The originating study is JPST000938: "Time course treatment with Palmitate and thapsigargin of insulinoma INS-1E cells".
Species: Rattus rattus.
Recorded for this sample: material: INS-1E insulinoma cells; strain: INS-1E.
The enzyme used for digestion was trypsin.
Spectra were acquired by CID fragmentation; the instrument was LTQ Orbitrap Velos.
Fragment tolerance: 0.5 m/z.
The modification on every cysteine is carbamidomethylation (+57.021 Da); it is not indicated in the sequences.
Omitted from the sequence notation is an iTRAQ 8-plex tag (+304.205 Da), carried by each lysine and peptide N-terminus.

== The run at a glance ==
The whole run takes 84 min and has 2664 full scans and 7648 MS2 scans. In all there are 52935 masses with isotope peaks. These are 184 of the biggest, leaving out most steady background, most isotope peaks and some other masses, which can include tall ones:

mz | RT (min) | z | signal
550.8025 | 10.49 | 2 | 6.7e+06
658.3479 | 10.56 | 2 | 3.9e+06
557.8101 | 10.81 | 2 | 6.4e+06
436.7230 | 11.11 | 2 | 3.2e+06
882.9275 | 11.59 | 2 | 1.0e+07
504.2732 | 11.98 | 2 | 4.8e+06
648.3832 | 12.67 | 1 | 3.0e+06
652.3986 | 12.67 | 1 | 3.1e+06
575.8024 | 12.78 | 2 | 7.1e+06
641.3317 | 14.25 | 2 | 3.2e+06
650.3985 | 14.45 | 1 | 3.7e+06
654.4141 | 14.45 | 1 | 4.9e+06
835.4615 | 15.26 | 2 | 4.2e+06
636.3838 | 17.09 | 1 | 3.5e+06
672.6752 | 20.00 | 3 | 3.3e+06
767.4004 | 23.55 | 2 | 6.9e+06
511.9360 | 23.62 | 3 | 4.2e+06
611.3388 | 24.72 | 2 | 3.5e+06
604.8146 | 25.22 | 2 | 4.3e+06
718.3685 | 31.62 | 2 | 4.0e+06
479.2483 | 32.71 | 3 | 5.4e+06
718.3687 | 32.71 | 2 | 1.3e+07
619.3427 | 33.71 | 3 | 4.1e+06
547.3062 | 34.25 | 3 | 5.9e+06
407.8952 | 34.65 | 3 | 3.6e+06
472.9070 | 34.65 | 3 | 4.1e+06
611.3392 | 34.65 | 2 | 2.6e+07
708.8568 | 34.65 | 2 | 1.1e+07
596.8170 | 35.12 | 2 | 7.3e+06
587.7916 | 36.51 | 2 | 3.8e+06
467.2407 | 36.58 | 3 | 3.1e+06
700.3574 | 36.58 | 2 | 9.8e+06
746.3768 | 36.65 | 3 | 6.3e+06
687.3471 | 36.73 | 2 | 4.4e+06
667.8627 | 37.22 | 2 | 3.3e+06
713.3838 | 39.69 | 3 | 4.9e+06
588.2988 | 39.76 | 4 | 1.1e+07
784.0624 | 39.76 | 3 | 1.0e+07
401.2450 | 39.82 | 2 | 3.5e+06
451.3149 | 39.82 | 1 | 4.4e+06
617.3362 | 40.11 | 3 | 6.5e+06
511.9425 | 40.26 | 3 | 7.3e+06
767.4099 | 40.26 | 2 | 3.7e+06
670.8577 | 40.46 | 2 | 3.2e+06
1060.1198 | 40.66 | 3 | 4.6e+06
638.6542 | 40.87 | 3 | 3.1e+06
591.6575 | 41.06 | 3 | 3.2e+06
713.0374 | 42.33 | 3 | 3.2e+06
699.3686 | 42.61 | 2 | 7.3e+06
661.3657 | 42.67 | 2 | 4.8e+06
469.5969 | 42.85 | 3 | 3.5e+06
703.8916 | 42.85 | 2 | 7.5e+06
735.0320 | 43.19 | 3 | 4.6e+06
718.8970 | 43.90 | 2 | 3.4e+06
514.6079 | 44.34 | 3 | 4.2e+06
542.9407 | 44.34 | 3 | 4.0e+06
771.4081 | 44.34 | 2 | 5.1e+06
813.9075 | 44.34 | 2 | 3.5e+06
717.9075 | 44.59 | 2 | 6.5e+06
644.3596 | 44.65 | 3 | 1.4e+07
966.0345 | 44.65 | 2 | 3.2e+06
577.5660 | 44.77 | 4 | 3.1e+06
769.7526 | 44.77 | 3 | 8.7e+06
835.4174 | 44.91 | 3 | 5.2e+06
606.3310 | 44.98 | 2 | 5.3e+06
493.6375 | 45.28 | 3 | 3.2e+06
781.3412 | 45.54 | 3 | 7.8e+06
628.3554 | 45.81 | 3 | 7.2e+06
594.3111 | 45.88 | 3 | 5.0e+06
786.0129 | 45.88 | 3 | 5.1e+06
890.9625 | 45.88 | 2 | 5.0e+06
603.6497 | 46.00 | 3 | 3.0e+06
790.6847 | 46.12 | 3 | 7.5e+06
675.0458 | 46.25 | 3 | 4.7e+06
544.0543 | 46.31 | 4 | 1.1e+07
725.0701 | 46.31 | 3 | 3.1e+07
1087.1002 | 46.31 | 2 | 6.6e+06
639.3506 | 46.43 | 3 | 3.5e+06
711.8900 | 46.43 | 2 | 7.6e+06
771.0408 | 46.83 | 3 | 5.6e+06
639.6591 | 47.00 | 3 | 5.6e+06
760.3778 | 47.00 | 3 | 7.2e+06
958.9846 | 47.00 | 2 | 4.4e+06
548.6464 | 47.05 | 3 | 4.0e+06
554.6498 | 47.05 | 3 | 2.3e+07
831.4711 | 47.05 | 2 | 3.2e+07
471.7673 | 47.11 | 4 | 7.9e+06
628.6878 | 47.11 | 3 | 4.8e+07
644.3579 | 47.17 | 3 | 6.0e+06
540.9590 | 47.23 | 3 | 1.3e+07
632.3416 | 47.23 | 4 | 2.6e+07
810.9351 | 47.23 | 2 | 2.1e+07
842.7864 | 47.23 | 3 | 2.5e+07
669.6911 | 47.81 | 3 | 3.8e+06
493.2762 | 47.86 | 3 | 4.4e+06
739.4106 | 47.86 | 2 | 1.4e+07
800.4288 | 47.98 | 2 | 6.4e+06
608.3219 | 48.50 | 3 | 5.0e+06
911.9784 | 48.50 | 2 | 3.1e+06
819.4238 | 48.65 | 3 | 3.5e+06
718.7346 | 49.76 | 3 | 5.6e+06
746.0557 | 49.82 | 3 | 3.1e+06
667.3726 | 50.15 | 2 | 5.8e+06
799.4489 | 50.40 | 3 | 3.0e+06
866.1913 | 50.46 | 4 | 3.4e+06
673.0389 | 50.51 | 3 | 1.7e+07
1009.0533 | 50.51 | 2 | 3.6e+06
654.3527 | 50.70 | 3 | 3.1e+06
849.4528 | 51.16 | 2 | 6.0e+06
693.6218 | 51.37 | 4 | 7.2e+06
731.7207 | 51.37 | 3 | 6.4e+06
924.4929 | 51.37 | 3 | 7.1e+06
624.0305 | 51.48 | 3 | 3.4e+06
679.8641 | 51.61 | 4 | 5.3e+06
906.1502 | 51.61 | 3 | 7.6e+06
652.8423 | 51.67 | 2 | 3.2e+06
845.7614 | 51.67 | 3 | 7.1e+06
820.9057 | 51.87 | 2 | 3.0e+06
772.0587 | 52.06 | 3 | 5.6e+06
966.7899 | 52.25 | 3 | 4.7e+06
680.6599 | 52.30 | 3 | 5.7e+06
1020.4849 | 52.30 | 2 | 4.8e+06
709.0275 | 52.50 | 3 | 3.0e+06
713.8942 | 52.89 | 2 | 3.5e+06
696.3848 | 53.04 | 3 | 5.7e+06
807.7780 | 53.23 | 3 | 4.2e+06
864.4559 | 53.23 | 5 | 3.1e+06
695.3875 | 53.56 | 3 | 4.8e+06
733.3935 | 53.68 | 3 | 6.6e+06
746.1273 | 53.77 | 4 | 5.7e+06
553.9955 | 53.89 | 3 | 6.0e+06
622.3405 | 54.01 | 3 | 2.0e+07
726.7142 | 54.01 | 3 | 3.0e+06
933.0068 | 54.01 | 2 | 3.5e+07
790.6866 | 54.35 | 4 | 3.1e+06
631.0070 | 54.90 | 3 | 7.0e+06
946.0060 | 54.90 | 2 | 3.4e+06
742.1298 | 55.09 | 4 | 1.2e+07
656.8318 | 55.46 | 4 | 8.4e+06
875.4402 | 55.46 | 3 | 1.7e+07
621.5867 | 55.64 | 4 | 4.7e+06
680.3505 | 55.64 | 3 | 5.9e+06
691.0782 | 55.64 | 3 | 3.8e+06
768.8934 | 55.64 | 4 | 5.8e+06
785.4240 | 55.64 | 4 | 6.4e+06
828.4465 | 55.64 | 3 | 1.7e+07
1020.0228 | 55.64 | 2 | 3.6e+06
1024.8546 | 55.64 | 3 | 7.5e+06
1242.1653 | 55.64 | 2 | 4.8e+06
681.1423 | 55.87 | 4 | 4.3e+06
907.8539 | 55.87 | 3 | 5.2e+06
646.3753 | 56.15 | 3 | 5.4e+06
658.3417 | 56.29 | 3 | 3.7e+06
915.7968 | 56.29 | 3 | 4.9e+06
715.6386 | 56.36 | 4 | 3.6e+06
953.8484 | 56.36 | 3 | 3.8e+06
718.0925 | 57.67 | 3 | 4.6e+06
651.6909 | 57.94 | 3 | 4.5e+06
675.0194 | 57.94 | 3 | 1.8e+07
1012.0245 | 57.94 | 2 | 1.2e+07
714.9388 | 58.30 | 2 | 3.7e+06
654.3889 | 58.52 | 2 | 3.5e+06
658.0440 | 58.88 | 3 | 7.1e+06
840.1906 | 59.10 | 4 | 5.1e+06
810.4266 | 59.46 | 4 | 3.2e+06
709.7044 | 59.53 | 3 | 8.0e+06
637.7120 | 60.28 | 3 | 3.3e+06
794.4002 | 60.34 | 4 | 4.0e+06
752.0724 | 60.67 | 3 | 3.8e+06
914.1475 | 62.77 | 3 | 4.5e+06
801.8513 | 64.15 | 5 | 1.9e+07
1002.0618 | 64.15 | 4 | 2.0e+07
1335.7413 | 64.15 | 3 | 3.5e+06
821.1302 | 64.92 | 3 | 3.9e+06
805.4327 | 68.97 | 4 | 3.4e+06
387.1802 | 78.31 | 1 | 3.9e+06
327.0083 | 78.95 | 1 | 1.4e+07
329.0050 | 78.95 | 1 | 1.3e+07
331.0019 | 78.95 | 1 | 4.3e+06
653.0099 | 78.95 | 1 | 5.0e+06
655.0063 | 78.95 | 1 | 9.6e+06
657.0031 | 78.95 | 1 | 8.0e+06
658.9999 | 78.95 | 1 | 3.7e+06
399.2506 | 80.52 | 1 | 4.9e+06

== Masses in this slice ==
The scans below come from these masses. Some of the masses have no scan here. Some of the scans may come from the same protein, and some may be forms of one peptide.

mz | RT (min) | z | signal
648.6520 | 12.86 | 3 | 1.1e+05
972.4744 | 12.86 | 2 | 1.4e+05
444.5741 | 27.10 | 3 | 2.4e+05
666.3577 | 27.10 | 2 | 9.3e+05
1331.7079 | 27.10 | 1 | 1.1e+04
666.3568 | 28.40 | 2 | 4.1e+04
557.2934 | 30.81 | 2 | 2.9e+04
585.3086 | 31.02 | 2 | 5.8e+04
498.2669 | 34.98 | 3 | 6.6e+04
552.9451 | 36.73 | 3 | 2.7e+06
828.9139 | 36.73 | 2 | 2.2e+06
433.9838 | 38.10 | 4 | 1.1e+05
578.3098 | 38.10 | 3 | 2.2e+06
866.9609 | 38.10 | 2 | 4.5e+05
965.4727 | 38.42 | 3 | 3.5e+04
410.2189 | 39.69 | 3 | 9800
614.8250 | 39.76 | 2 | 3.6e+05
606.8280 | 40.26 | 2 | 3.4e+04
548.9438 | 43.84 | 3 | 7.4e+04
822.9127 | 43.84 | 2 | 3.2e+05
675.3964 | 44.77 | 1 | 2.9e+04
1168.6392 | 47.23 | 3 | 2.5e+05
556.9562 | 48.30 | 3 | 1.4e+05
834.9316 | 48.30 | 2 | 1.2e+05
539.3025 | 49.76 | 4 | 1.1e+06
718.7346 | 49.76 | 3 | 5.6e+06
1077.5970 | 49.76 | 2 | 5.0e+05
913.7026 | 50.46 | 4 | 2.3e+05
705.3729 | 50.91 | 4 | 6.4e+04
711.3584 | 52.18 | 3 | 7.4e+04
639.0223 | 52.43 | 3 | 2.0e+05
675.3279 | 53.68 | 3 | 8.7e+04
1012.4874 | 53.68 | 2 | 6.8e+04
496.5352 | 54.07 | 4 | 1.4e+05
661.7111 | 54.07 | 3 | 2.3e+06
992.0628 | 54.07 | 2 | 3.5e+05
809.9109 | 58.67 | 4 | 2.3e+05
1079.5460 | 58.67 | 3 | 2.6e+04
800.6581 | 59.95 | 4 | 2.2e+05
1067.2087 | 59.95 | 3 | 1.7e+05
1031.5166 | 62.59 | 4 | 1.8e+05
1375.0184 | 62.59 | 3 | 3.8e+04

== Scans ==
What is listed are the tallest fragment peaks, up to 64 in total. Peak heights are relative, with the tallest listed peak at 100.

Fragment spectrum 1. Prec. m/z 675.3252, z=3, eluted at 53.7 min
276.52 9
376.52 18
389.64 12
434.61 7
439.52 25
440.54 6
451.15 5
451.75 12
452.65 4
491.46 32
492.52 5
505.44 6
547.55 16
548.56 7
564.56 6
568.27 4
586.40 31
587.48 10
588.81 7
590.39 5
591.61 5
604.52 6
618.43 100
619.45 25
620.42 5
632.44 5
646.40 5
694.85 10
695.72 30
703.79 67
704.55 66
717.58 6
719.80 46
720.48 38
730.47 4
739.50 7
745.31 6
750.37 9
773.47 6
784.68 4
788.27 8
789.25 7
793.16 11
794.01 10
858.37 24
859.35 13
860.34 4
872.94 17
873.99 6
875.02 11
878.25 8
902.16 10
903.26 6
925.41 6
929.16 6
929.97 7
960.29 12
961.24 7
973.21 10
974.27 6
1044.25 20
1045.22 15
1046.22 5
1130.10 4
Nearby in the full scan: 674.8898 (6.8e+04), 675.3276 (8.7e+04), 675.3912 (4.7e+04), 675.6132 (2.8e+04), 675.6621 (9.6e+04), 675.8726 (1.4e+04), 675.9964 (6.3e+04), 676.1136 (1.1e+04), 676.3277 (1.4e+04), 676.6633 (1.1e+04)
Match: ELAPYDENW[Oxidation]FYTR
Confidence: 85%
Could also be: none
Protein: Small ribosomal subunit protein eS19 (Rps19, P17074, Rattus norvegicus)
Peak annotations: 439.52 y3 +YTR | 586.40 y4 +F | 788.27 y5 +W[Oxidation] | 451.75 y6²⁺ +N | 703.79 y10²⁺ | 739.50 y11²⁺ +A | 547.55 b2 +EL | 618.43 b3 +A | 719.80 b9²⁺ | 875.02 b11²⁺ +FY | 568.27 y4-H2O | 694.85 y10-H2O²⁺ | 590.39 a3 | 440.54 y3+i | 548.56 b2+i | 587.48 y4+i | 619.45 b3+i

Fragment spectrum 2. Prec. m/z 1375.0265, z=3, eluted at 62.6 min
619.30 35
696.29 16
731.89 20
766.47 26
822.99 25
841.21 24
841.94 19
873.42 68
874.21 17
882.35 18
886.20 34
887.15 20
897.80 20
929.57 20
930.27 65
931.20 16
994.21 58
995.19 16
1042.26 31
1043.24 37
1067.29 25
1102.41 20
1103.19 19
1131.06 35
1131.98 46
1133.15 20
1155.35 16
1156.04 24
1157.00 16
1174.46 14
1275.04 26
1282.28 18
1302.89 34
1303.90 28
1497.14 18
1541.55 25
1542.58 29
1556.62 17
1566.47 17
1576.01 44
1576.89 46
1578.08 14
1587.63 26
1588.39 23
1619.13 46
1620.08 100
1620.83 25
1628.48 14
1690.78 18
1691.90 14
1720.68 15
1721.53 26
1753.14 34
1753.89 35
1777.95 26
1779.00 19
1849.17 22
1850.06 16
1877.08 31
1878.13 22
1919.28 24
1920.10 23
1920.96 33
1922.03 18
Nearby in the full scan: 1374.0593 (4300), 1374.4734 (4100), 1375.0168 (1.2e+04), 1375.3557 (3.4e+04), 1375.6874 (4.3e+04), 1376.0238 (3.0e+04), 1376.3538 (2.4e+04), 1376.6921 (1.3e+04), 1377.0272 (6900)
Match: AM[Oxidation]AALTDHPYASLTLPDDAASDCLFLRPGLPGTTPF
Confidence: 85%
Could also be: none
Protein: Putative hydrolase DDAH2 (Ddah2, Q6MG60, Rattus norvegicus)
Peak annotations: 619.30 y6 | 1302.89 y12 | 1576.01 y14 +CL | 1690.78 y15 +D | 1777.95 y16 +S | 1849.17 y17 +A | 1497.14 y28²⁺ | 696.29 b10²⁺ | 731.89 b11²⁺ +A | 1877.08 b15 | 1102.41 b18²⁺ +PDD | 1275.04 b22²⁺ | 1541.55 b26²⁺ | 1619.13 b27²⁺ +R | 1753.14 b30²⁺ +PGL | 1303.90 y12+i | 1576.89 y14+i | 1691.90 y15+i | 1779.00 y16+i | 1850.06 y17+i | 1878.13 b15+i

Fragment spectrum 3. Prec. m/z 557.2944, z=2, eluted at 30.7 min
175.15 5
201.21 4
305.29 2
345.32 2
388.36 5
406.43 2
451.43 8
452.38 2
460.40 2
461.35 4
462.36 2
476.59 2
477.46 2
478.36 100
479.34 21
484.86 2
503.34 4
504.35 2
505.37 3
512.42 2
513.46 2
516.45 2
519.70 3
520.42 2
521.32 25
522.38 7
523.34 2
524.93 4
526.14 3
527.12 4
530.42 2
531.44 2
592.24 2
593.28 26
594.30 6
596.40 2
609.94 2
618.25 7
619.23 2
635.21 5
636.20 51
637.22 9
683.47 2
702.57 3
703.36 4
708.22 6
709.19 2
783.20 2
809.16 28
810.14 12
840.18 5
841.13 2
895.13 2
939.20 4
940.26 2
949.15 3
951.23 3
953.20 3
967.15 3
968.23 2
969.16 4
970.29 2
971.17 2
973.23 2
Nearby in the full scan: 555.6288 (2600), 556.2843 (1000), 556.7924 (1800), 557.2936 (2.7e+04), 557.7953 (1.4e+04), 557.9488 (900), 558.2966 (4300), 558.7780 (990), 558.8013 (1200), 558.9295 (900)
Match: TDDFGVR
Confidence: 99%
Could also be: none
Protein: Sarcosine dehydrogenase, mitochondrial (Sardh, Q64380, Rattus norvegicus)
Peak annotations: 175.15 y1 +R | 478.36 y4 +FGV | 593.28 y5 +D | 708.22 y6 +D | 521.32 b2 +TD | 636.20 b3 +D | 503.34 b2-H2O | 618.25 b3-H2O | 479.34 y4+i | 522.38 b2+i | 594.30 y5+i | 619.23 b3-H2O+i | 637.22 b3+i | 709.19 y6+i

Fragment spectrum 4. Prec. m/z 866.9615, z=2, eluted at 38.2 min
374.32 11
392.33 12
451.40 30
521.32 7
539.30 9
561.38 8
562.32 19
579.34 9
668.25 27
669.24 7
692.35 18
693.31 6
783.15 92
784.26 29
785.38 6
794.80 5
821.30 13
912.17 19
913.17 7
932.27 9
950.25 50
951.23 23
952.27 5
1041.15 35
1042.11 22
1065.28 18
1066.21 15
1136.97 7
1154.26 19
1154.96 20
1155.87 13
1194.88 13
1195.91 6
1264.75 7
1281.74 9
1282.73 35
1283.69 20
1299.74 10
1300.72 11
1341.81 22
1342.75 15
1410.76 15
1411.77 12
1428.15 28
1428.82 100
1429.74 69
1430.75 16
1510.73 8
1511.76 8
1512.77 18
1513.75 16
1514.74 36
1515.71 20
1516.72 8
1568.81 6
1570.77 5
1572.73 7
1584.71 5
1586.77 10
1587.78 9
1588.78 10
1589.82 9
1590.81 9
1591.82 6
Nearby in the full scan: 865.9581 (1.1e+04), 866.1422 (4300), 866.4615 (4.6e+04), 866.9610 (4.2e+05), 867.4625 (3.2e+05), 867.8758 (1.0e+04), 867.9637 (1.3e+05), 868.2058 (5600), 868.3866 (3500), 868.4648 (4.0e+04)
Match: SFEDEEIQK
Confidence: 99%
Could also be: none
Protein: A-kinase anchor protein 8 (Akap8, Q63014, Rattus norvegicus)
Peak annotations: 451.40 y1 +K | 579.34 y2 +Q | 692.35 y3 +I | 821.30 y4 +E | 950.25 y5 +E | 1065.28 y6 +D | 392.33 b1 +S | 539.30 b2 +F | 668.25 b3 +E | 783.15 b4 +D | 912.17 b5 +E | 1041.15 b6 +E | 1154.26 b7 +I | 1282.73 b8 +Q | 561.38 y2-H2O | 521.32 b2-H2O | 669.24 b3+i | 693.31 y3+i | 784.26 b4+i | 913.17 b5+i | 951.23 y5+i | 1042.11 b6+i | 1066.21 y6+i | 1283.69 b8+i

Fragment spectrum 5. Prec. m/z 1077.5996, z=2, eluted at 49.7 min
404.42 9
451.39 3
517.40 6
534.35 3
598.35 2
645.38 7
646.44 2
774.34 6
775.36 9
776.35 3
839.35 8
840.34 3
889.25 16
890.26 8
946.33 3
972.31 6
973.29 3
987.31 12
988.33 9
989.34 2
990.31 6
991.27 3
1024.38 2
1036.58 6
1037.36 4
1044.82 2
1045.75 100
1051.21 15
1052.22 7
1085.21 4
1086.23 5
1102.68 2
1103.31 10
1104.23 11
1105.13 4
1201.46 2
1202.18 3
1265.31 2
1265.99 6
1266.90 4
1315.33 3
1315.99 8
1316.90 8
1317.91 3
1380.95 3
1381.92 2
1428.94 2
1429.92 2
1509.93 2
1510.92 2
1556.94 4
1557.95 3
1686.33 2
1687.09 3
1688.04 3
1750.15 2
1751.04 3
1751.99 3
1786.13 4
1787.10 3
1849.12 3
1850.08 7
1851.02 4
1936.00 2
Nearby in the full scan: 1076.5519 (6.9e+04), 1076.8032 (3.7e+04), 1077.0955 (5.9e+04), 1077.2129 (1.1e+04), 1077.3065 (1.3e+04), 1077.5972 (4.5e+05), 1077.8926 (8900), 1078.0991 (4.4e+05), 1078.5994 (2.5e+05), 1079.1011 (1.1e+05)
Match: VLQEDTLPDLQM[Oxidation]K
Confidence: 99%
Could also be: none
Protein: Basigin (Bsg, P26453, Rattus norvegicus)
Peak annotations: 451.39 y1 +K | 598.35 y2 +M[Oxidation] | 839.35 y4 +LQ | 1051.21 y6 +PD | 404.42 b1 +V | 645.38 b3 +LQ | 774.34 b4 +E | 889.25 b5 +D | 990.31 b6 +T | 1103.31 b7 +L | 972.31 b6-H2O | 646.44 b3+i | 840.34 y4+i | 890.26 b5+i | 991.27 b6+i | 1052.22 y6+i

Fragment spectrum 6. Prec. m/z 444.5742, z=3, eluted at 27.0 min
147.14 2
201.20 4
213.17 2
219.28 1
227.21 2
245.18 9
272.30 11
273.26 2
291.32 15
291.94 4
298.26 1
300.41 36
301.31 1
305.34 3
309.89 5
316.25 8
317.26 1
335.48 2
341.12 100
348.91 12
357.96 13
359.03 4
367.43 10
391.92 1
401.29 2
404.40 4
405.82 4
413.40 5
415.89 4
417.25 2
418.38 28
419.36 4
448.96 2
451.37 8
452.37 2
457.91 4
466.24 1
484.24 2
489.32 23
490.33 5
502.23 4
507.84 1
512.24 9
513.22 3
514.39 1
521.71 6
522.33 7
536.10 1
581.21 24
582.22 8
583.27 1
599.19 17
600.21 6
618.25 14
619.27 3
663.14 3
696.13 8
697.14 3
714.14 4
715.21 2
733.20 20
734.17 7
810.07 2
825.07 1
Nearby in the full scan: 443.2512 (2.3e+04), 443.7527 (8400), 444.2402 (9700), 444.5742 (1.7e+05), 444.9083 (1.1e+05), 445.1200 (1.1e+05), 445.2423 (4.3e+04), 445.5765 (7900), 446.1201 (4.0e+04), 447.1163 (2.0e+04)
Match: LAEDPTEPR
Confidence: 99%
Could also be: none
Protein: ATP-sensitive inward rectifier potassium channel 11 (Kcnj11, P70673, Rattus norvegicus)
Peak annotations: 272.30 y2 +PR | 401.29 y3 +E | 502.23 y4 +T | 599.19 y5 +P | 300.41 y5²⁺ | 714.14 y6 +D | 357.96 y6²⁺ | 418.38 b1 +L | 489.32 b2 +A | 245.18 b2²⁺ | 618.25 b3 +E | 733.20 b4 +D | 367.43 b4²⁺ | 415.89 b5²⁺ +P | 581.21 y5-H2O | 291.32 y5-H2O²⁺ | 419.36 b1+i | 490.33 b2+i | 582.22 y5-H2O+i | 619.27 b3+i | 715.21 y6+i | 734.17 b4+i

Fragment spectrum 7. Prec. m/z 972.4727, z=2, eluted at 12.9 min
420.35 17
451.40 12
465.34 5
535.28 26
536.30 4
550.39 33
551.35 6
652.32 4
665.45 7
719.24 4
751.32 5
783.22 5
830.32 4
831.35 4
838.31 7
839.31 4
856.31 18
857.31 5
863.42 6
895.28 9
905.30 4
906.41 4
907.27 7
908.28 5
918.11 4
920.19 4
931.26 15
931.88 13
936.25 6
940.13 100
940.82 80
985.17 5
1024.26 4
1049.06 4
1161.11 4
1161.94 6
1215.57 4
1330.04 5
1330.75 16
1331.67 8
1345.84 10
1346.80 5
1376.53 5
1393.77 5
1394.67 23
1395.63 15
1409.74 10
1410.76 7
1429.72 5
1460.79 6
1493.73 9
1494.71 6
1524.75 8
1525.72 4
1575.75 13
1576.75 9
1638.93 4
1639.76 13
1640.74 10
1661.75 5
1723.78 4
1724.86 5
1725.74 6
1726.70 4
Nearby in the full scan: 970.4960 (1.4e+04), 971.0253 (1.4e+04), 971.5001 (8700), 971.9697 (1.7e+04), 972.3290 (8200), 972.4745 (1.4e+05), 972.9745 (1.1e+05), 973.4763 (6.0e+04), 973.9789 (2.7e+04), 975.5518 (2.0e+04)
Match: DDTM[Oxidation]HETEDVK
Confidence: 99%
Could also be: none
Protein: Cytochrome b-c1 complex subunit 7 (Uqcrb, K3W4V0, Rattus norvegicus)
Peak annotations: 451.40 y1 +K | 550.39 y2 +V | 665.45 y3 +D | 1409.74 y9 | 1524.75 y10 +D | 420.35 b1 +D | 535.28 b2 +D | 1394.67 b9 | 1493.73 b10 +V | 1376.53 b9-H2O | 536.30 b2+i | 551.35 y2+i | 1395.63 b9+i | 1410.76 y9+i | 1494.71 b10+i | 1525.72 y10+i

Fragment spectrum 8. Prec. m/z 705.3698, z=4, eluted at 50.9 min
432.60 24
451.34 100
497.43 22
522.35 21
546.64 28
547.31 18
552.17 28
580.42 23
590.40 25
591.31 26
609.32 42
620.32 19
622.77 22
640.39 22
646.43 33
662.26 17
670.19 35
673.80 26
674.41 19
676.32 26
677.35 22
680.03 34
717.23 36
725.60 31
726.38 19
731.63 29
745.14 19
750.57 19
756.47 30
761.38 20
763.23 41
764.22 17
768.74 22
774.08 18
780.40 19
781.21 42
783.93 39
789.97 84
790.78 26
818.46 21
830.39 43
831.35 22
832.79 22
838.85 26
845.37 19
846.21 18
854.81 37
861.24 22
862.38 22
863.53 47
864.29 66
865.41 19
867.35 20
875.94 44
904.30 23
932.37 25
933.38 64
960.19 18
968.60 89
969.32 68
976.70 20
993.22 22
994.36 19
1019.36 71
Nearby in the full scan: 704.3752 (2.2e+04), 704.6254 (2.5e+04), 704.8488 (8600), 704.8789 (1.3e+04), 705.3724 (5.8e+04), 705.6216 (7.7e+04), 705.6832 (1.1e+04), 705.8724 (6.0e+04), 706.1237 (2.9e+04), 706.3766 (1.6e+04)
Match: VLAELYVSDREGNDATGDGTK
Confidence: 99%
Could also be: none
Protein: Asparagine--tRNA ligase, cytoplasmic (Nars1, F1LPV0, Rattus norvegicus)
Peak annotations: 451.34 y1 +K | 552.17 y2 +T | 609.32 y3 +G | 781.21 y5 +GD | 620.32 y10²⁺ | 717.23 b4 | 830.39 b5 +L | 725.60 b10²⁺ | 875.94 b13²⁺ +EGN | 933.38 b14²⁺ +D | 969.32 b15²⁺ +A | 1019.36 b16²⁺ +T | 831.35 b5+i

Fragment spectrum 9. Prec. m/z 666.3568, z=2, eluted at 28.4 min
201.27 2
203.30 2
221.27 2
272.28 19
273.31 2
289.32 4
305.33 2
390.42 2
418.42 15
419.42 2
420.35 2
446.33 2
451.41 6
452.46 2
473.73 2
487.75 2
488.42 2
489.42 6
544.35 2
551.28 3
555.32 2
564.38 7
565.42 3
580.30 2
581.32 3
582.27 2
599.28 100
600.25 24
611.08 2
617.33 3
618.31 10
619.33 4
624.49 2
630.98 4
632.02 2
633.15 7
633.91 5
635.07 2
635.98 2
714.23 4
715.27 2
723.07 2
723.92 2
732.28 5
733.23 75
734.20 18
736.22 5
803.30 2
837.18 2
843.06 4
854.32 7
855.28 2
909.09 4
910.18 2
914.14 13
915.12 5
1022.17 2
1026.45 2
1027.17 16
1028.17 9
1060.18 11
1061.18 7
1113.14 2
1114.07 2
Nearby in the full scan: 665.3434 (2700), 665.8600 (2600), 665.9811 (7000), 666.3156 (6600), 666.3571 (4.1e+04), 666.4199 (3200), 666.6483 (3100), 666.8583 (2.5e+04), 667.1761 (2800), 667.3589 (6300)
The same neutral mass as scan 6, at another charge. The peaks in common include scan 6's b1, b2, b3, b4, y2, y5 and y6.
Match: LAEDPTEPR
Confidence: 99%
Could also be: none
Protein: ATP-sensitive inward rectifier potassium channel 11 (Kcnj11, P70673, Rattus norvegicus)
Peak annotations: 272.28 y2 +PR | 599.28 y5 +PTE | 714.23 y6 +D | 914.14 y8 +AE | 418.42 b1 +L | 489.42 b2 +A | 618.31 b3 +E | 733.23 b4 +D | 1060.18 b7 +PTE | 581.32 y5-H2O | 390.42 a1 | 419.42 b1+i | 619.33 b3+i | 734.20 b4+i | 915.12 y8+i | 1061.18 b7+i

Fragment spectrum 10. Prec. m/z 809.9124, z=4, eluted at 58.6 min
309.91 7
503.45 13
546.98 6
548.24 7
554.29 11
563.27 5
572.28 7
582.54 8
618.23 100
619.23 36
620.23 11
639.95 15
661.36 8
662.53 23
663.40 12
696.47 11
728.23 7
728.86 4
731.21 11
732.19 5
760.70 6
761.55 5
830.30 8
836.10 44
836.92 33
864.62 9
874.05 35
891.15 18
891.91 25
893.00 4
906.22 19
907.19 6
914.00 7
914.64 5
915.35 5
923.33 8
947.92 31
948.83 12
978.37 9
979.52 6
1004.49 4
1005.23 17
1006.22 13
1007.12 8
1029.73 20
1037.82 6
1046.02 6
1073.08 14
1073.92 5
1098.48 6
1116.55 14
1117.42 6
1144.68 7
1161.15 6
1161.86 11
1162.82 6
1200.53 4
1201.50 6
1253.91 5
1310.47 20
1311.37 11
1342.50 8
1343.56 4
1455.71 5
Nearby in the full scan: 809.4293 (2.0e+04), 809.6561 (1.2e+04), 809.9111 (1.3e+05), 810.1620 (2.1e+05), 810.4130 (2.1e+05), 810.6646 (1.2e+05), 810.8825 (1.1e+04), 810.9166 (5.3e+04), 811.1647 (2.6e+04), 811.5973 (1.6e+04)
Match: EEVEDVSSYLCTELDKIPM[Oxidation]AQR
Confidence: 99%
Could also be: none
Protein: C-Jun-amino-terminal kinase-interacting protein 3 (Mapk8ip3, A6HCY7, Rattus norvegicus)
Peak annotations: 618.23 y5 | 731.21 y6 +I | 639.95 y8²⁺ +DK | 696.47 y9²⁺ +L | 891.15 y12²⁺ +CTE | 947.92 y13²⁺ +L | 1029.73 y14²⁺ +Y | 1073.08 y15²⁺ +S | 1116.55 y16²⁺ +S | 563.27 b2 +EE | 906.22 b5 +VED | 1005.23 b6 +V | 1342.50 b9 +SSY | 1455.71 b10 +L | 923.33 b13²⁺ +CTE | 1310.47 b17²⁺ | 619.23 y5+i | 732.19 y6+i | 907.19 b5+i | 1006.22 b6+i | 1343.56 b9+i

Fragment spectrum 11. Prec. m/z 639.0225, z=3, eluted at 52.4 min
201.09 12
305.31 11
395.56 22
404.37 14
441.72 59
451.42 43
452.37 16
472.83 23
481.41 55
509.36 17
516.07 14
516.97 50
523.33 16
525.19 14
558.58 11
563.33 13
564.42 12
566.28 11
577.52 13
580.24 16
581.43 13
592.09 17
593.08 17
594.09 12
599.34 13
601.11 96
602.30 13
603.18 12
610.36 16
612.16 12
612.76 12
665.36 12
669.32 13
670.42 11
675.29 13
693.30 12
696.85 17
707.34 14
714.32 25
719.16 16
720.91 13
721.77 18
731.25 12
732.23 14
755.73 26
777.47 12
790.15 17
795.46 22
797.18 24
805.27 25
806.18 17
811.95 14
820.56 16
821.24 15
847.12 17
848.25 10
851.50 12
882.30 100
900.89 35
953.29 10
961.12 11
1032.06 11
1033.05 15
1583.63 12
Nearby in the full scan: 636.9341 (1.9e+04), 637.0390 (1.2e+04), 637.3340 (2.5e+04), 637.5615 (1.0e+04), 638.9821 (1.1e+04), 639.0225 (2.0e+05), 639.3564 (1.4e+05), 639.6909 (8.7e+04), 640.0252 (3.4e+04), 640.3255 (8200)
Match: GNENAN[Deamidated]GAPAITLLVR
Confidence: 30%
Could also be: none
Protein: FACT complex subunit (Supt16h, D4A4J0, Rattus norvegicus), if the peptide is right
Peak annotations: 714.32 y6 | 882.30 y8 +PA | 441.72 y8²⁺ | 953.29 y9 +A | 563.33 y11²⁺ +N[Deamidated]G | 777.47 y15²⁺ | 719.16 b4 | 790.15 b5 +A | 516.97 b8²⁺ +N[Deamidated]GA | 821.24 b14²⁺ | 592.09 b10-H2O²⁺ | 755.73 b13-H2O²⁺ | 601.11 y5 or b10²⁺

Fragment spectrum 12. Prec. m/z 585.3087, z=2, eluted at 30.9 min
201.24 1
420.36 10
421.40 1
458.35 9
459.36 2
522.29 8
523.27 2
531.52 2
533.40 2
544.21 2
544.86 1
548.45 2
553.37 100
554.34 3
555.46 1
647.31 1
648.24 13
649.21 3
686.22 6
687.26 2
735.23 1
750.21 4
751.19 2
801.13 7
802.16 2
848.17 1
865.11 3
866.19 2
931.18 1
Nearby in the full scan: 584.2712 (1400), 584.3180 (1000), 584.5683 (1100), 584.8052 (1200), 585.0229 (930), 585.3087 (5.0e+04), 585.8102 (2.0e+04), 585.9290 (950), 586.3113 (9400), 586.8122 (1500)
Match: DIDSLM[Oxidation]R
Confidence: 99%
Could also be: none
Protein: Phospholipid-transporting ATPase (Atp8a1, A6JDA0, Rattus norvegicus)
Peak annotations: 522.29 y4 | 750.21 y6 +ID | 420.36 b1 +D | 648.24 b3 +ID | 421.40 b1+i | 523.27 y4+i | 649.21 b3+i | 751.19 y6+i

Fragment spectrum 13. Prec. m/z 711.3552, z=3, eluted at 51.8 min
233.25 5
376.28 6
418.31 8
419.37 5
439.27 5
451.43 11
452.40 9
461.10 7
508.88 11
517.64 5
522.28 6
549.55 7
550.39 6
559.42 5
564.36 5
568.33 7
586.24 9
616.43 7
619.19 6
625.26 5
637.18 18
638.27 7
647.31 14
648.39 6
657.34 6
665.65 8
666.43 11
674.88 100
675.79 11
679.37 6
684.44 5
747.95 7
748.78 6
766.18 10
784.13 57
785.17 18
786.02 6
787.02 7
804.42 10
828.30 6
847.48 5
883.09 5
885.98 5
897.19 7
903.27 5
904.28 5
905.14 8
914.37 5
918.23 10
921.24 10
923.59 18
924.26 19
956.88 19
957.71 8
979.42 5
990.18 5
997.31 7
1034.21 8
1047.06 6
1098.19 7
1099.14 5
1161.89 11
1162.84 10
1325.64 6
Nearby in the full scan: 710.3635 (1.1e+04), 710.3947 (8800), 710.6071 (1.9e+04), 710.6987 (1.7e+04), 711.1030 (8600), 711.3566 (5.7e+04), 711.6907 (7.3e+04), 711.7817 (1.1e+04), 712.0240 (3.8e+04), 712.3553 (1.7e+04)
Match: QGDTNTITNVFDTVM[Oxidation]R
Confidence: 90%
Could also be: none
Protein: Phosphatidylinositol transfer protein, membrane-associated 2 (Pitpnm2, A0A8I6AUE0, Rattus norvegicus)
Peak annotations: 522.28 y4 | 637.18 y5 +D | 784.13 y6 +F | 997.31 y8 +NV | 549.55 y9²⁺ +T | 921.24 b6 | 1034.21 b7 +I | 568.33 b8²⁺ +T | 625.26 b9²⁺ +N | 674.88 b10²⁺ +V | 619.19 y5-H2O | 766.18 y6-H2O | 903.27 b6-H2O | 638.27 y5+i | 785.17 y6+i

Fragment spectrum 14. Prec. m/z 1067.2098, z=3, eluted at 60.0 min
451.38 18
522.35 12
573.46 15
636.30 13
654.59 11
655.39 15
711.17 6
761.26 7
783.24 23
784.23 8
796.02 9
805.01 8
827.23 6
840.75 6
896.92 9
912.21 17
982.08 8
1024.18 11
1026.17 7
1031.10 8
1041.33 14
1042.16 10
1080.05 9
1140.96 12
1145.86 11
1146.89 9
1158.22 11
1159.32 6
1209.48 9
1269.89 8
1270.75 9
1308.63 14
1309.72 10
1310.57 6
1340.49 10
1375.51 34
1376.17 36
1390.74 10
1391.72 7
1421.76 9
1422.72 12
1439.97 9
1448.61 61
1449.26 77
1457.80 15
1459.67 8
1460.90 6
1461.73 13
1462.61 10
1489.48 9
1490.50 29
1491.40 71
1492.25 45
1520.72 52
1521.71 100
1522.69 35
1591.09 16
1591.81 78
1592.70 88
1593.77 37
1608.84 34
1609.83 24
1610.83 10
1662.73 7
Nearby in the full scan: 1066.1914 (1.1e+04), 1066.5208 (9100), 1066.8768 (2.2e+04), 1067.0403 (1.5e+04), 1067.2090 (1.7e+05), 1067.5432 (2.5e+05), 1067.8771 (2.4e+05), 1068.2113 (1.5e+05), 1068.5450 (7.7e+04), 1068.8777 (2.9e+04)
Match: M[Oxidation]LCEQYYLVAPELEVEEFNAK
Confidence: 99%
Could also be: none
Protein: Protein-serine/threonine kinase (Pdk3, A6IPZ9, Rattus norvegicus)
Peak annotations: 451.38 y1 +K | 522.35 y2 +A | 636.30 y3 +N | 783.24 y4 +F | 1041.33 y6 +EE | 1269.89 y8 +EV | 1608.84 y11 +PEL | 805.01 y11²⁺ | 840.75 y12²⁺ +A | 573.46 b6²⁺ | 1308.63 b7 +Y | 1421.76 b8 +L | 1520.72 b9 +V | 1591.81 b10 +A | 1080.05 b15²⁺ | 1209.48 b17²⁺ +EE | 1375.51 b20²⁺ +FNA | 1662.73 y12-NH3 | 784.23 y4+i | 1042.16 y6+i | 1309.72 b7+i | 1592.70 b10+i | 1609.83 y11+i

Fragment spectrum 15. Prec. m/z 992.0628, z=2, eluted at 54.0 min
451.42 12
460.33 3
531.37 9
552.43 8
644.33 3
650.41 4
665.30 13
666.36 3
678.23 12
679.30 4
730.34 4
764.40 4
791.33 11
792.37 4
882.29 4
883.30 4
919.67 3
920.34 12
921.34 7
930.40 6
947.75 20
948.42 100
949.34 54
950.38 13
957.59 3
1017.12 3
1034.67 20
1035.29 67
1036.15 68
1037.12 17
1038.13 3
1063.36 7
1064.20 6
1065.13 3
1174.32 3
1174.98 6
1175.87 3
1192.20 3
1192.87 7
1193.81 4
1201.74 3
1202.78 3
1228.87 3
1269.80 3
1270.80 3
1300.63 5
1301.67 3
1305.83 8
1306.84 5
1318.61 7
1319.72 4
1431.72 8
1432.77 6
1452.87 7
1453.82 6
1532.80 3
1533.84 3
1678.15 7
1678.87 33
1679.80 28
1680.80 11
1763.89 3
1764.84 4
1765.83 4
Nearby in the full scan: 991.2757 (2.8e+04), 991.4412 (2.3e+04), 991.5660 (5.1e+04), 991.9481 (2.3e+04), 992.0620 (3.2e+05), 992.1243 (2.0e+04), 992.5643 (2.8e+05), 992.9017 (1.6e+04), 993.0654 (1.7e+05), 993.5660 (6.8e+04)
Match: PEFLEDPSVLTK
Confidence: 99%
Could also be: none
Protein: Lamina-associated polypeptide 2, isoform beta (Tmpo, Q62733, Rattus norvegicus)
Peak annotations: 451.42 y1 +K | 552.43 y2 +T | 665.30 y3 +L | 764.40 y4 +V | 948.42 y6 +PS | 1305.83 y9 +LED | 1452.87 y10 +F | 531.37 b2 +PE | 678.23 b3 +F | 791.33 b4 +L | 920.34 b5 +E | 1035.29 b6 +D | 1318.61 b9 +PSV | 1431.72 b10 +L | 1532.80 b11 +T | 930.40 y6-H2O | 1300.63 b9-H2O | 650.41 a3 | 666.36 y3+i | 679.30 b3+i | 792.37 b4+i | 921.34 b5+i | 949.34 y6+i | 1301.67 b9-H2O+i | 1306.84 y9+i | 1319.72 b9+i | 1432.77 b10+i | 1453.82 y10+i | 1533.84 b11+i

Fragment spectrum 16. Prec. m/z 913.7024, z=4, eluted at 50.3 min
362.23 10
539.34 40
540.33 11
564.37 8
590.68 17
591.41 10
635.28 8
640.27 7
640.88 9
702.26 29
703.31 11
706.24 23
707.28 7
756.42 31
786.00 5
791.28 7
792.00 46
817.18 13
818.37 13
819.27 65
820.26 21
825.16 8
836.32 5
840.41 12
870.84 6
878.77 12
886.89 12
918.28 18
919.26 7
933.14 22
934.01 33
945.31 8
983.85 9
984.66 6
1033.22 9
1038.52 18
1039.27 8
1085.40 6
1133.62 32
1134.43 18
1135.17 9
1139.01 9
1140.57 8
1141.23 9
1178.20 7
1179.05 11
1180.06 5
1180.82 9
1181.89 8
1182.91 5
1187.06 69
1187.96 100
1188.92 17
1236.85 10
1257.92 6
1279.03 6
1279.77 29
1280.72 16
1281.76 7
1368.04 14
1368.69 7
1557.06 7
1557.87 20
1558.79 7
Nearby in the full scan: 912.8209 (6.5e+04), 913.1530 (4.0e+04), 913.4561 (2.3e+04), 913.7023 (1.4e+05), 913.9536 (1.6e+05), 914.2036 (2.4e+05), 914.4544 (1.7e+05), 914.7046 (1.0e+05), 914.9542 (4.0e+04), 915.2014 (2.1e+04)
Match: SGDAAIVDM[Oxidation]VPGKPM[Dioxidation]CVESFSDYPPLGR
Confidence: 35%
Could also be: none
Protein: Elongation factor 1-alpha 1 (Eef1a1, P62630, Rattus norvegicus), if the peptide is right
Peak annotations: 539.34 y5 | 702.26 y6 +Y | 817.18 y7 +D | 1139.01 y17²⁺ | 1187.06 y18²⁺ +P | 792.00 y18³⁺ | 1236.85 y19²⁺ +V | 1368.04 y21²⁺ +DM[Oxidation] | 945.31 y22³⁺ +V | 564.37 b3 +SGD | 635.28 b4 +A | 706.24 b5 +A | 819.27 b6 +I | 918.28 b7 +V | 1279.77 b10 +DM[Oxidation]V | 640.27 b10²⁺ | 934.01 b13²⁺ +PGK | 1257.92 b18²⁺ | 1557.06 b23²⁺ | 836.32 y14-H2O²⁺ | 1178.20 y18-H2O²⁺ | 791.28 a6 | 1033.22 b8 or y9-H2O | 540.33 y5+i | 703.31 y6+i | 707.28 b5+i | 820.26 b6+i | 919.26 b7+i | 1280.72 b10+i

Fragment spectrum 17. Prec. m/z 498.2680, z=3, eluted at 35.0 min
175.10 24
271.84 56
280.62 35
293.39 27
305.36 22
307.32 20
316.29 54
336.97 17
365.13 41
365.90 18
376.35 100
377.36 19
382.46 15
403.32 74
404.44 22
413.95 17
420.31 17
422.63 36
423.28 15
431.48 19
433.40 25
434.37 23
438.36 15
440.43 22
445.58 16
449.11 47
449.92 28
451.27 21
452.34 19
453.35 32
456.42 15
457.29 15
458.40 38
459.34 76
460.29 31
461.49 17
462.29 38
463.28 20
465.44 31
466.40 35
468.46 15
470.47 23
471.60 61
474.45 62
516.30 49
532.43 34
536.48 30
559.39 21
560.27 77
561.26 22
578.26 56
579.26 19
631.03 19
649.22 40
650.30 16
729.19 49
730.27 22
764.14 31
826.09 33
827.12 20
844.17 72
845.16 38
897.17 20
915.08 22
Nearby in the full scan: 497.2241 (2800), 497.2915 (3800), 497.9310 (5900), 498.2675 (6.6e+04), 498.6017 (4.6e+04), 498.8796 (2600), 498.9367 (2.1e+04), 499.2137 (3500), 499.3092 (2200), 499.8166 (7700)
Match: ATTADGS[Dehydrated]SILDR
Confidence: 60%
Could also be: ATTADGSS[Dehydrated]ILDR - 25%
Protein: COP9 signalosome complex subunit 4 (Cops4, Q68FS2, Rattus norvegicus)
Peak annotations for the leading candidate: 175.10 y1 +R | 403.32 y3 +LD | 516.30 y4 +I | 336.97 y6²⁺ +S[Dehydrated]S | 729.19 y7 +G | 365.13 y7²⁺ | 844.17 y8 +D | 422.63 y8²⁺ | 458.40 y9²⁺ +A | 559.39 y11²⁺ +TT | 578.26 b3 +ATT | 649.22 b4 +A | 764.14 b5 +D | 445.58 b7²⁺ +GS[Dehydrated] | 449.11 a2 | 404.44 y3+i | 579.26 b3+i | 650.30 b4+i | 730.27 y7+i | 845.16 y8+i

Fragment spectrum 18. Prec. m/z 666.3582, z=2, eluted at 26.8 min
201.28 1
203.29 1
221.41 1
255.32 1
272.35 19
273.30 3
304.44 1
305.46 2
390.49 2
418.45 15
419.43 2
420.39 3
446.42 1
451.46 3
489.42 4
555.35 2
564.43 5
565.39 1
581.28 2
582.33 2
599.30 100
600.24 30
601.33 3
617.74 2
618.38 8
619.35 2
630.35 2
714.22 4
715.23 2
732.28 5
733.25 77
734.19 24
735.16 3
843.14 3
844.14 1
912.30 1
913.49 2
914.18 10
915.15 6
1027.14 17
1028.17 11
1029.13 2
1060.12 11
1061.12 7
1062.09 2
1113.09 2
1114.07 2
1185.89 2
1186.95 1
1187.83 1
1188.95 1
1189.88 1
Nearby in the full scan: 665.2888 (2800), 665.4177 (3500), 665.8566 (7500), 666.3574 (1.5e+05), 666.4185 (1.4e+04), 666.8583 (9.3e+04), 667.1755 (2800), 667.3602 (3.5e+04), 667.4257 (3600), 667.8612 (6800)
The same neutral mass as scan 6, at another charge and at about the same time. Recurring here: that scan's b1, b2, b3, b4, y2, y5 and y6.
Match: LAEDPTEPR
Confidence: 99%
Could also be: none
Protein: ATP-sensitive inward rectifier potassium channel 11 (Kcnj11, P70673, Rattus norvegicus)
Peak annotations: 272.35 y2 +PR | 599.30 y5 +PTE | 714.22 y6 +D | 843.14 y7 +E | 914.18 y8 +A | 418.45 b1 +L | 489.42 b2 +A | 618.38 b3 +E | 733.25 b4 +D | 581.28 y5-H2O | 913.49 b6-H2O | 419.43 b1+i | 600.24 y5+i | 619.35 b3+i | 734.19 b4+i | 844.14 y7+i | 915.15 y8+i

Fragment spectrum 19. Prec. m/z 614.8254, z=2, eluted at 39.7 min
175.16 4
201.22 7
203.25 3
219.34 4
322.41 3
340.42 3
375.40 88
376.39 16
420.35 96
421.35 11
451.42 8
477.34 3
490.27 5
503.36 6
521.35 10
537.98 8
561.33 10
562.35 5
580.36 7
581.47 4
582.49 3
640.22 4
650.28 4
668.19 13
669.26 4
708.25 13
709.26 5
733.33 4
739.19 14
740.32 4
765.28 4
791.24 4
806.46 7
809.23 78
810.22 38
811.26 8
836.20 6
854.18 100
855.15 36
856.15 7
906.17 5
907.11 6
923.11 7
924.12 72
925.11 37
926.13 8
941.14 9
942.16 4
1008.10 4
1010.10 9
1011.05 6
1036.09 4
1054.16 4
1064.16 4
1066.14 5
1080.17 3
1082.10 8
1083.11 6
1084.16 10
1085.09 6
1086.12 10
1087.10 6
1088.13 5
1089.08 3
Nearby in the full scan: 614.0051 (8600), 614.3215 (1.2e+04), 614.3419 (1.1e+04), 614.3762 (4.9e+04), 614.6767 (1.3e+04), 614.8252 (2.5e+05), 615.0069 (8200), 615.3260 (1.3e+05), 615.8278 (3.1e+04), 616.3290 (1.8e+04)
Match: DTFADSLR
Confidence: 99%
Could also be: none
Protein: N-acetylglucosamine-1-phosphotransferase subunits alpha/beta (Gnptab, D3ZKE0, Rattus norvegicus)
Peak annotations: 175.16 y1 +R | 375.40 y3 +SL | 490.27 y4 +D | 561.33 y5 +A | 708.25 y6 +F | 809.23 y7 +T | 420.35 b1 +D | 521.35 b2 +T | 668.19 b3 +F | 739.19 b4 +A | 854.18 b5 +D | 941.14 b6 +S | 791.24 y7-H2O | 650.28 b3-H2O | 836.20 b5-H2O | 640.22 a3 | 376.39 y3+i | 421.35 b1+i | 562.35 y5+i | 669.26 b3+i | 709.26 y6+i | 740.32 b4+i | 810.22 y7+i | 855.15 b5+i | 942.16 b6+i

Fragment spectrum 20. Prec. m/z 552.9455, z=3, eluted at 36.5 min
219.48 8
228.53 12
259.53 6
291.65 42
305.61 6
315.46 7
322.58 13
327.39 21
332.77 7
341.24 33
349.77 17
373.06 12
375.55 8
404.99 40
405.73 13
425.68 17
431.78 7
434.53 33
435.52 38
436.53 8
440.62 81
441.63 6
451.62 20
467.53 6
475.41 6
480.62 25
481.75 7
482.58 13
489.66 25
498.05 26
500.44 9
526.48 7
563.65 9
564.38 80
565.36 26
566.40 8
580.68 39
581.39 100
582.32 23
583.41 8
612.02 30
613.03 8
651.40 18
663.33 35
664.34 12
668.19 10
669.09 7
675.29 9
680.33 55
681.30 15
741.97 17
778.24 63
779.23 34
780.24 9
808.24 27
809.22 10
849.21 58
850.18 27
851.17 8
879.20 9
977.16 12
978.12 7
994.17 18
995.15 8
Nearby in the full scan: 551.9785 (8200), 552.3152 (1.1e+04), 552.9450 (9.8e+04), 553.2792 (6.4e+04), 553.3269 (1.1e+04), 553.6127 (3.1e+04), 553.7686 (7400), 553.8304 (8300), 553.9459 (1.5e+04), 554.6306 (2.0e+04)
Match: EM[Oxidation]VQADVELM[Oxidation]R
Confidence: 99%
Could also be: none
Protein: GDP-mannose 4,6 dehydratase (Gmds, F7FFK9, Rattus norvegicus)
Peak annotations: 435.52 y3 +LM[Oxidation]R | 564.38 y4 +E | 663.33 y5 +V | 778.24 y6 +D | 849.21 y7 +A | 425.68 y7²⁺ | 581.39 b2 +EM[Oxidation] | 680.33 b3 +V | 808.24 b4 +Q | 440.62 b5²⁺ +A | 498.05 b6²⁺ +D | 612.02 b8²⁺ +VE | 668.19 b9²⁺ +L | 741.97 b10²⁺ +M[Oxidation] | 436.53 y3+i | 565.36 y4+i | 582.32 b2+i | 664.34 y5+i | 681.30 b3+i | 779.23 y6+i | 809.22 b4+i | 850.18 y7+i

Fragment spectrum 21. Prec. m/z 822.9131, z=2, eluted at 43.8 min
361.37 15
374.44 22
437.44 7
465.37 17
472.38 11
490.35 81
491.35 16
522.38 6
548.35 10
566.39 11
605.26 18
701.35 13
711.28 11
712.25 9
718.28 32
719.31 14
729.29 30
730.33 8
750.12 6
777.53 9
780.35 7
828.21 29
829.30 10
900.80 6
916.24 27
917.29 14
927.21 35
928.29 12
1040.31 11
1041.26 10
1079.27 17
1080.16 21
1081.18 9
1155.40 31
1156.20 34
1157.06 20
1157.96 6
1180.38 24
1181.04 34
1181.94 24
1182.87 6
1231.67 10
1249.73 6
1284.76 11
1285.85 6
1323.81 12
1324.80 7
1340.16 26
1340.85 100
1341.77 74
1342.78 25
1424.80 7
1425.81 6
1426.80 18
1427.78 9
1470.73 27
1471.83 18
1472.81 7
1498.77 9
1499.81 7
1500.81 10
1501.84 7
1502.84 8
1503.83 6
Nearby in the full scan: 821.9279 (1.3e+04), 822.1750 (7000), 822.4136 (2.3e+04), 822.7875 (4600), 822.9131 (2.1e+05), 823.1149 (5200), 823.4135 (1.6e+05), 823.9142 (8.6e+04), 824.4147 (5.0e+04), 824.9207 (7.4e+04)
Match: CTYVVLDEADR
Confidence: 99%
Could also be: none
Protein: Probable ATP-dependent RNA helicase DDX23 (Ddx23, A6KC96, Rattus norvegicus)
Peak annotations: 490.35 y4 | 605.26 y5 +D | 718.28 y6 +L | 916.24 y8 +VV | 1079.27 y9 +Y | 1180.38 y10 +T | 465.37 b1 +C | 566.39 b2 +T | 729.29 b3 +Y | 828.21 b4 +V | 927.21 b5 +V | 1155.40 b7 +LD | 1284.76 b8 +E | 1470.73 b10 +AD | 548.35 b2-H2O | 711.28 b3-H2O | 701.35 a3 | 491.35 y4+i | 719.31 y6+i | 730.33 b3+i | 829.30 b4+i | 917.29 y8+i | 928.29 b5+i | 1285.85 b8+i | 1471.83 b10+i

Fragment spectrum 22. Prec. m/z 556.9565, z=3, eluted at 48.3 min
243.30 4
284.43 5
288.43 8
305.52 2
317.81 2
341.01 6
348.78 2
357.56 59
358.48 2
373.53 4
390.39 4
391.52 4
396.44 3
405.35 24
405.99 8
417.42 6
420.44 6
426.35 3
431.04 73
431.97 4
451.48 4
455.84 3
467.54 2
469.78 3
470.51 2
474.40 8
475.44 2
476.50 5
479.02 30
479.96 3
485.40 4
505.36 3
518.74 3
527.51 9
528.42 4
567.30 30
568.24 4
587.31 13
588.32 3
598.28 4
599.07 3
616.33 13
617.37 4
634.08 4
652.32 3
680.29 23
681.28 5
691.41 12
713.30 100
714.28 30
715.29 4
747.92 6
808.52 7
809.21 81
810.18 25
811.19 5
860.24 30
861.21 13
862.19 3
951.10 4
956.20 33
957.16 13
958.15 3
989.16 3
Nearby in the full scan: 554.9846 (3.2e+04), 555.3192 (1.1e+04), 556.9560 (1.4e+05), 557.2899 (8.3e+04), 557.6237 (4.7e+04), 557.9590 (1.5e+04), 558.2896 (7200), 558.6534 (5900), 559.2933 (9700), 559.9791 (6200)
Match: DM[Oxidation]LEFPAQELR
Confidence: 99%
Could also be: none
Protein: Transcription elongation factor SPT5 (Supt5h, A0A8I5ZR84, Rattus norvegicus)
Peak annotations: 288.43 y2 +LR | 616.33 y5 +AQE | 713.30 y6 +P | 357.56 y6²⁺ | 860.24 y7 +F | 431.04 y7²⁺ | 567.30 b2 +DM[Oxidation] | 680.29 b3 +L | 809.21 b4 +E | 405.35 b4²⁺ | 956.20 b5 +F | 479.02 b5²⁺ | 527.51 b6²⁺ +P | 691.41 b9²⁺ +AQE | 652.32 a3 | 568.24 b2+i | 617.37 y5+i | 681.28 b3+i | 714.28 y6+i | 810.18 b4+i | 861.21 y7+i | 957.16 b5+i

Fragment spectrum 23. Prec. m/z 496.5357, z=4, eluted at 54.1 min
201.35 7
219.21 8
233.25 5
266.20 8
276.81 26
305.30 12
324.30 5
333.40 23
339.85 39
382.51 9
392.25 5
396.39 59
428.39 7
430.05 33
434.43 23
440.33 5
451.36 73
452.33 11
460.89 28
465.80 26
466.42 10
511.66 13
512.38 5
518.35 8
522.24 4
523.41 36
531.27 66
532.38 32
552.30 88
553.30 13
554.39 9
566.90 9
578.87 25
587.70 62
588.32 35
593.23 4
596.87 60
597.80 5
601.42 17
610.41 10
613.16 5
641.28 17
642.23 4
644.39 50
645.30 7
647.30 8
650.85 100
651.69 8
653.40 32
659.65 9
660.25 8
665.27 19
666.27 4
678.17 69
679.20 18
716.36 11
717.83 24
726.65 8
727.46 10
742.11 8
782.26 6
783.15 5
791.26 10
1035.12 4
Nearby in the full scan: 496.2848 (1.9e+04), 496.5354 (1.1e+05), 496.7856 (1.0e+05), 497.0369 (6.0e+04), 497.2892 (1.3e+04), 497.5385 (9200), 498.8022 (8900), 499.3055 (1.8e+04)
The same neutral mass as scan 15, at another charge and at about the same time. Recurring here: that scan's b2, b3, y1, y2 and y3.
Match: PEFLEDPSVLTK
Confidence: 99%
Could also be: none
Protein: Lamina-associated polypeptide 2, isoform beta (Tmpo, Q62733, Rattus norvegicus)
Peak annotations: 451.36 y1 +K | 552.30 y2 +T | 276.81 y2²⁺ | 665.27 y3 +L | 333.40 y3²⁺ | 596.87 y8²⁺ | 653.40 y9²⁺ +L | 531.27 b2 +PE | 678.17 b3 +F | 460.89 b5²⁺ +LE | 518.35 b6²⁺ +D | 566.90 b7²⁺ +P | 610.41 b8²⁺ +S | 659.65 b9²⁺ +V | 716.36 b10²⁺ +L | 647.30 y3-H2O | 465.80 y6-H2O²⁺ | 601.42 b8-H2O²⁺ | 650.85 b9-H2O²⁺ | 791.26 b4 or y11²⁺ | 452.33 y1+i | 553.30 y2+i | 666.27 y3+i | 679.20 b3+i

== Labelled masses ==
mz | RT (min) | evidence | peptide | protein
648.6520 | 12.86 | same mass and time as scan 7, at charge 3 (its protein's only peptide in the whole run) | DDTM[Oxidation]HETEDVK | Uqcrb (rests on one peptide)
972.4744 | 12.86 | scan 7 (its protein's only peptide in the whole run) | DDTM[Oxidation]HETEDVK | Uqcrb (rests on one peptide)
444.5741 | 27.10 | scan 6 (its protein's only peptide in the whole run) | LAEDPTEPR | Kcnj11 (rests on one peptide)
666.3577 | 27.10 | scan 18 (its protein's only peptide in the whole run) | LAEDPTEPR | Kcnj11 (rests on one peptide)
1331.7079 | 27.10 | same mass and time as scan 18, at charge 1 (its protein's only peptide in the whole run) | LAEDPTEPR | Kcnj11 (rests on one peptide)
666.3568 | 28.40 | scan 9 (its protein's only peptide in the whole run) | LAEDPTEPR | Kcnj11 (rests on one peptide)
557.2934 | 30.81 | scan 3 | TDDFGVR | Sardh
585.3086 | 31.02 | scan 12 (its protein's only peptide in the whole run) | DIDSLM[Oxidation]R | Atp8a1 (rests on one peptide)
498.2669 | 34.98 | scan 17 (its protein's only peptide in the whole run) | ATTADGS[Dehydrated]SILDR (site uncertain) | Cops4 (rests on one peptide)
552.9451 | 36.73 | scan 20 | EM[Oxidation]VQADVELM[Oxidation]R | Gmds
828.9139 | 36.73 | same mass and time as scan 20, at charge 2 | EM[Oxidation]VQADVELM[Oxidation]R | Gmds
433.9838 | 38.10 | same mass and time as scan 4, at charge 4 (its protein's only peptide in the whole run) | SFEDEEIQK | Akap8 (rests on one peptide)
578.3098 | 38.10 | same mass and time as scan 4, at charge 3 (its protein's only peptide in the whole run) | SFEDEEIQK | Akap8 (rests on one peptide)
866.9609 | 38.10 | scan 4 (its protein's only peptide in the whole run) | SFEDEEIQK | Akap8 (rests on one peptide)
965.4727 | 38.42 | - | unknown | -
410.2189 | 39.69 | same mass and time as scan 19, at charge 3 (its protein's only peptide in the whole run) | DTFADSLR | Gnptab (rests on one peptide)
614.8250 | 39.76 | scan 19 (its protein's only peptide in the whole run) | DTFADSLR | Gnptab (rests on one peptide)
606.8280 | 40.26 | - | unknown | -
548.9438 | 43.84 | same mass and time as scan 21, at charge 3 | CTYVVLDEADR | Ddx23
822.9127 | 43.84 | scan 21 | CTYVVLDEADR | Ddx23
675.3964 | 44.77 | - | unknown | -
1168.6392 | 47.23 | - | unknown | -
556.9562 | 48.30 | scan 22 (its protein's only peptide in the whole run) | DM[Oxidation]LEFPAQELR | Supt5h (rests on one peptide)
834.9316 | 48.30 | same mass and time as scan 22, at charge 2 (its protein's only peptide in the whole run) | DM[Oxidation]LEFPAQELR | Supt5h (rests on one peptide)
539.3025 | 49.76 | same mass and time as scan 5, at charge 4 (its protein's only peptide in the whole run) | VLQEDTLPDLQM[Oxidation]K | Bsg (rests on one peptide)
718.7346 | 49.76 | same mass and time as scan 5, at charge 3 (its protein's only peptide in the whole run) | VLQEDTLPDLQM[Oxidation]K | Bsg (rests on one peptide)
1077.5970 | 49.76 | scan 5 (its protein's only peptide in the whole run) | VLQEDTLPDLQM[Oxidation]K | Bsg (rests on one peptide)
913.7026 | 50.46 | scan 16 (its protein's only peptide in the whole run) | SGDAAIVDM[Oxidation]VPGKPM[Dioxidation]CVESFSDYPPLGR (only a guess) | Eef1a1, if the peptide is right (rests on one peptide)
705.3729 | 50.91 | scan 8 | VLAELYVSDREGNDATGDGTK | Nars1
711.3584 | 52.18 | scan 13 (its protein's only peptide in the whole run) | QGDTNTITNVFDTVM[Oxidation]R | Pitpnm2 (rests on one peptide)
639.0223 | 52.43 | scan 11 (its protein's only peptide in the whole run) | GNENAN[Deamidated]GAPAITLLVR (only a guess) | Supt16h, if the peptide is right (rests on one peptide)
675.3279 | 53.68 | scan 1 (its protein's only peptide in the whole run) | ELAPYDENW[Oxidation]FYTR | Rps19 (rests on one peptide)
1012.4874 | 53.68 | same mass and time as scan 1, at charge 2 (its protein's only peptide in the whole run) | ELAPYDENW[Oxidation]FYTR | Rps19 (rests on one peptide)
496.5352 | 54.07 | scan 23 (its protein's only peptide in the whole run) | PEFLEDPSVLTK | Tmpo (rests on one peptide)
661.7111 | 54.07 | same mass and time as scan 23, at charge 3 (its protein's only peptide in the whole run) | PEFLEDPSVLTK | Tmpo (rests on one peptide)
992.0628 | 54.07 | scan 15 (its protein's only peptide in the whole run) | PEFLEDPSVLTK | Tmpo (rests on one peptide)
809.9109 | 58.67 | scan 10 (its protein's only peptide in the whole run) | EEVEDVSSYLCTELDKIPM[Oxidation]AQR | Mapk8ip3 (rests on one peptide)
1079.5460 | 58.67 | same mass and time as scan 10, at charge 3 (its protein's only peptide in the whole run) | EEVEDVSSYLCTELDKIPM[Oxidation]AQR | Mapk8ip3 (rests on one peptide)
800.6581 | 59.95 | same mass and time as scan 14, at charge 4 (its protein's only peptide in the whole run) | M[Oxidation]LCEQYYLVAPELEVEEFNAK | Pdk3 (rests on one peptide)
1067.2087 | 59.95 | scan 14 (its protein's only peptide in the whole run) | M[Oxidation]LCEQYYLVAPELEVEEFNAK | Pdk3 (rests on one peptide)
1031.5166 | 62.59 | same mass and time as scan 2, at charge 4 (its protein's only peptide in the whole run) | AM[Oxidation]AALTDHPYASLTLPDDAASDCLFLRPGLPGTTPF | Ddah2 (rests on one peptide)
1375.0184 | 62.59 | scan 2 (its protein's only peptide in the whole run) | AM[Oxidation]AALTDHPYASLTLPDDAASDCLFLRPGLPGTTPF | Ddah2 (rests on one peptide)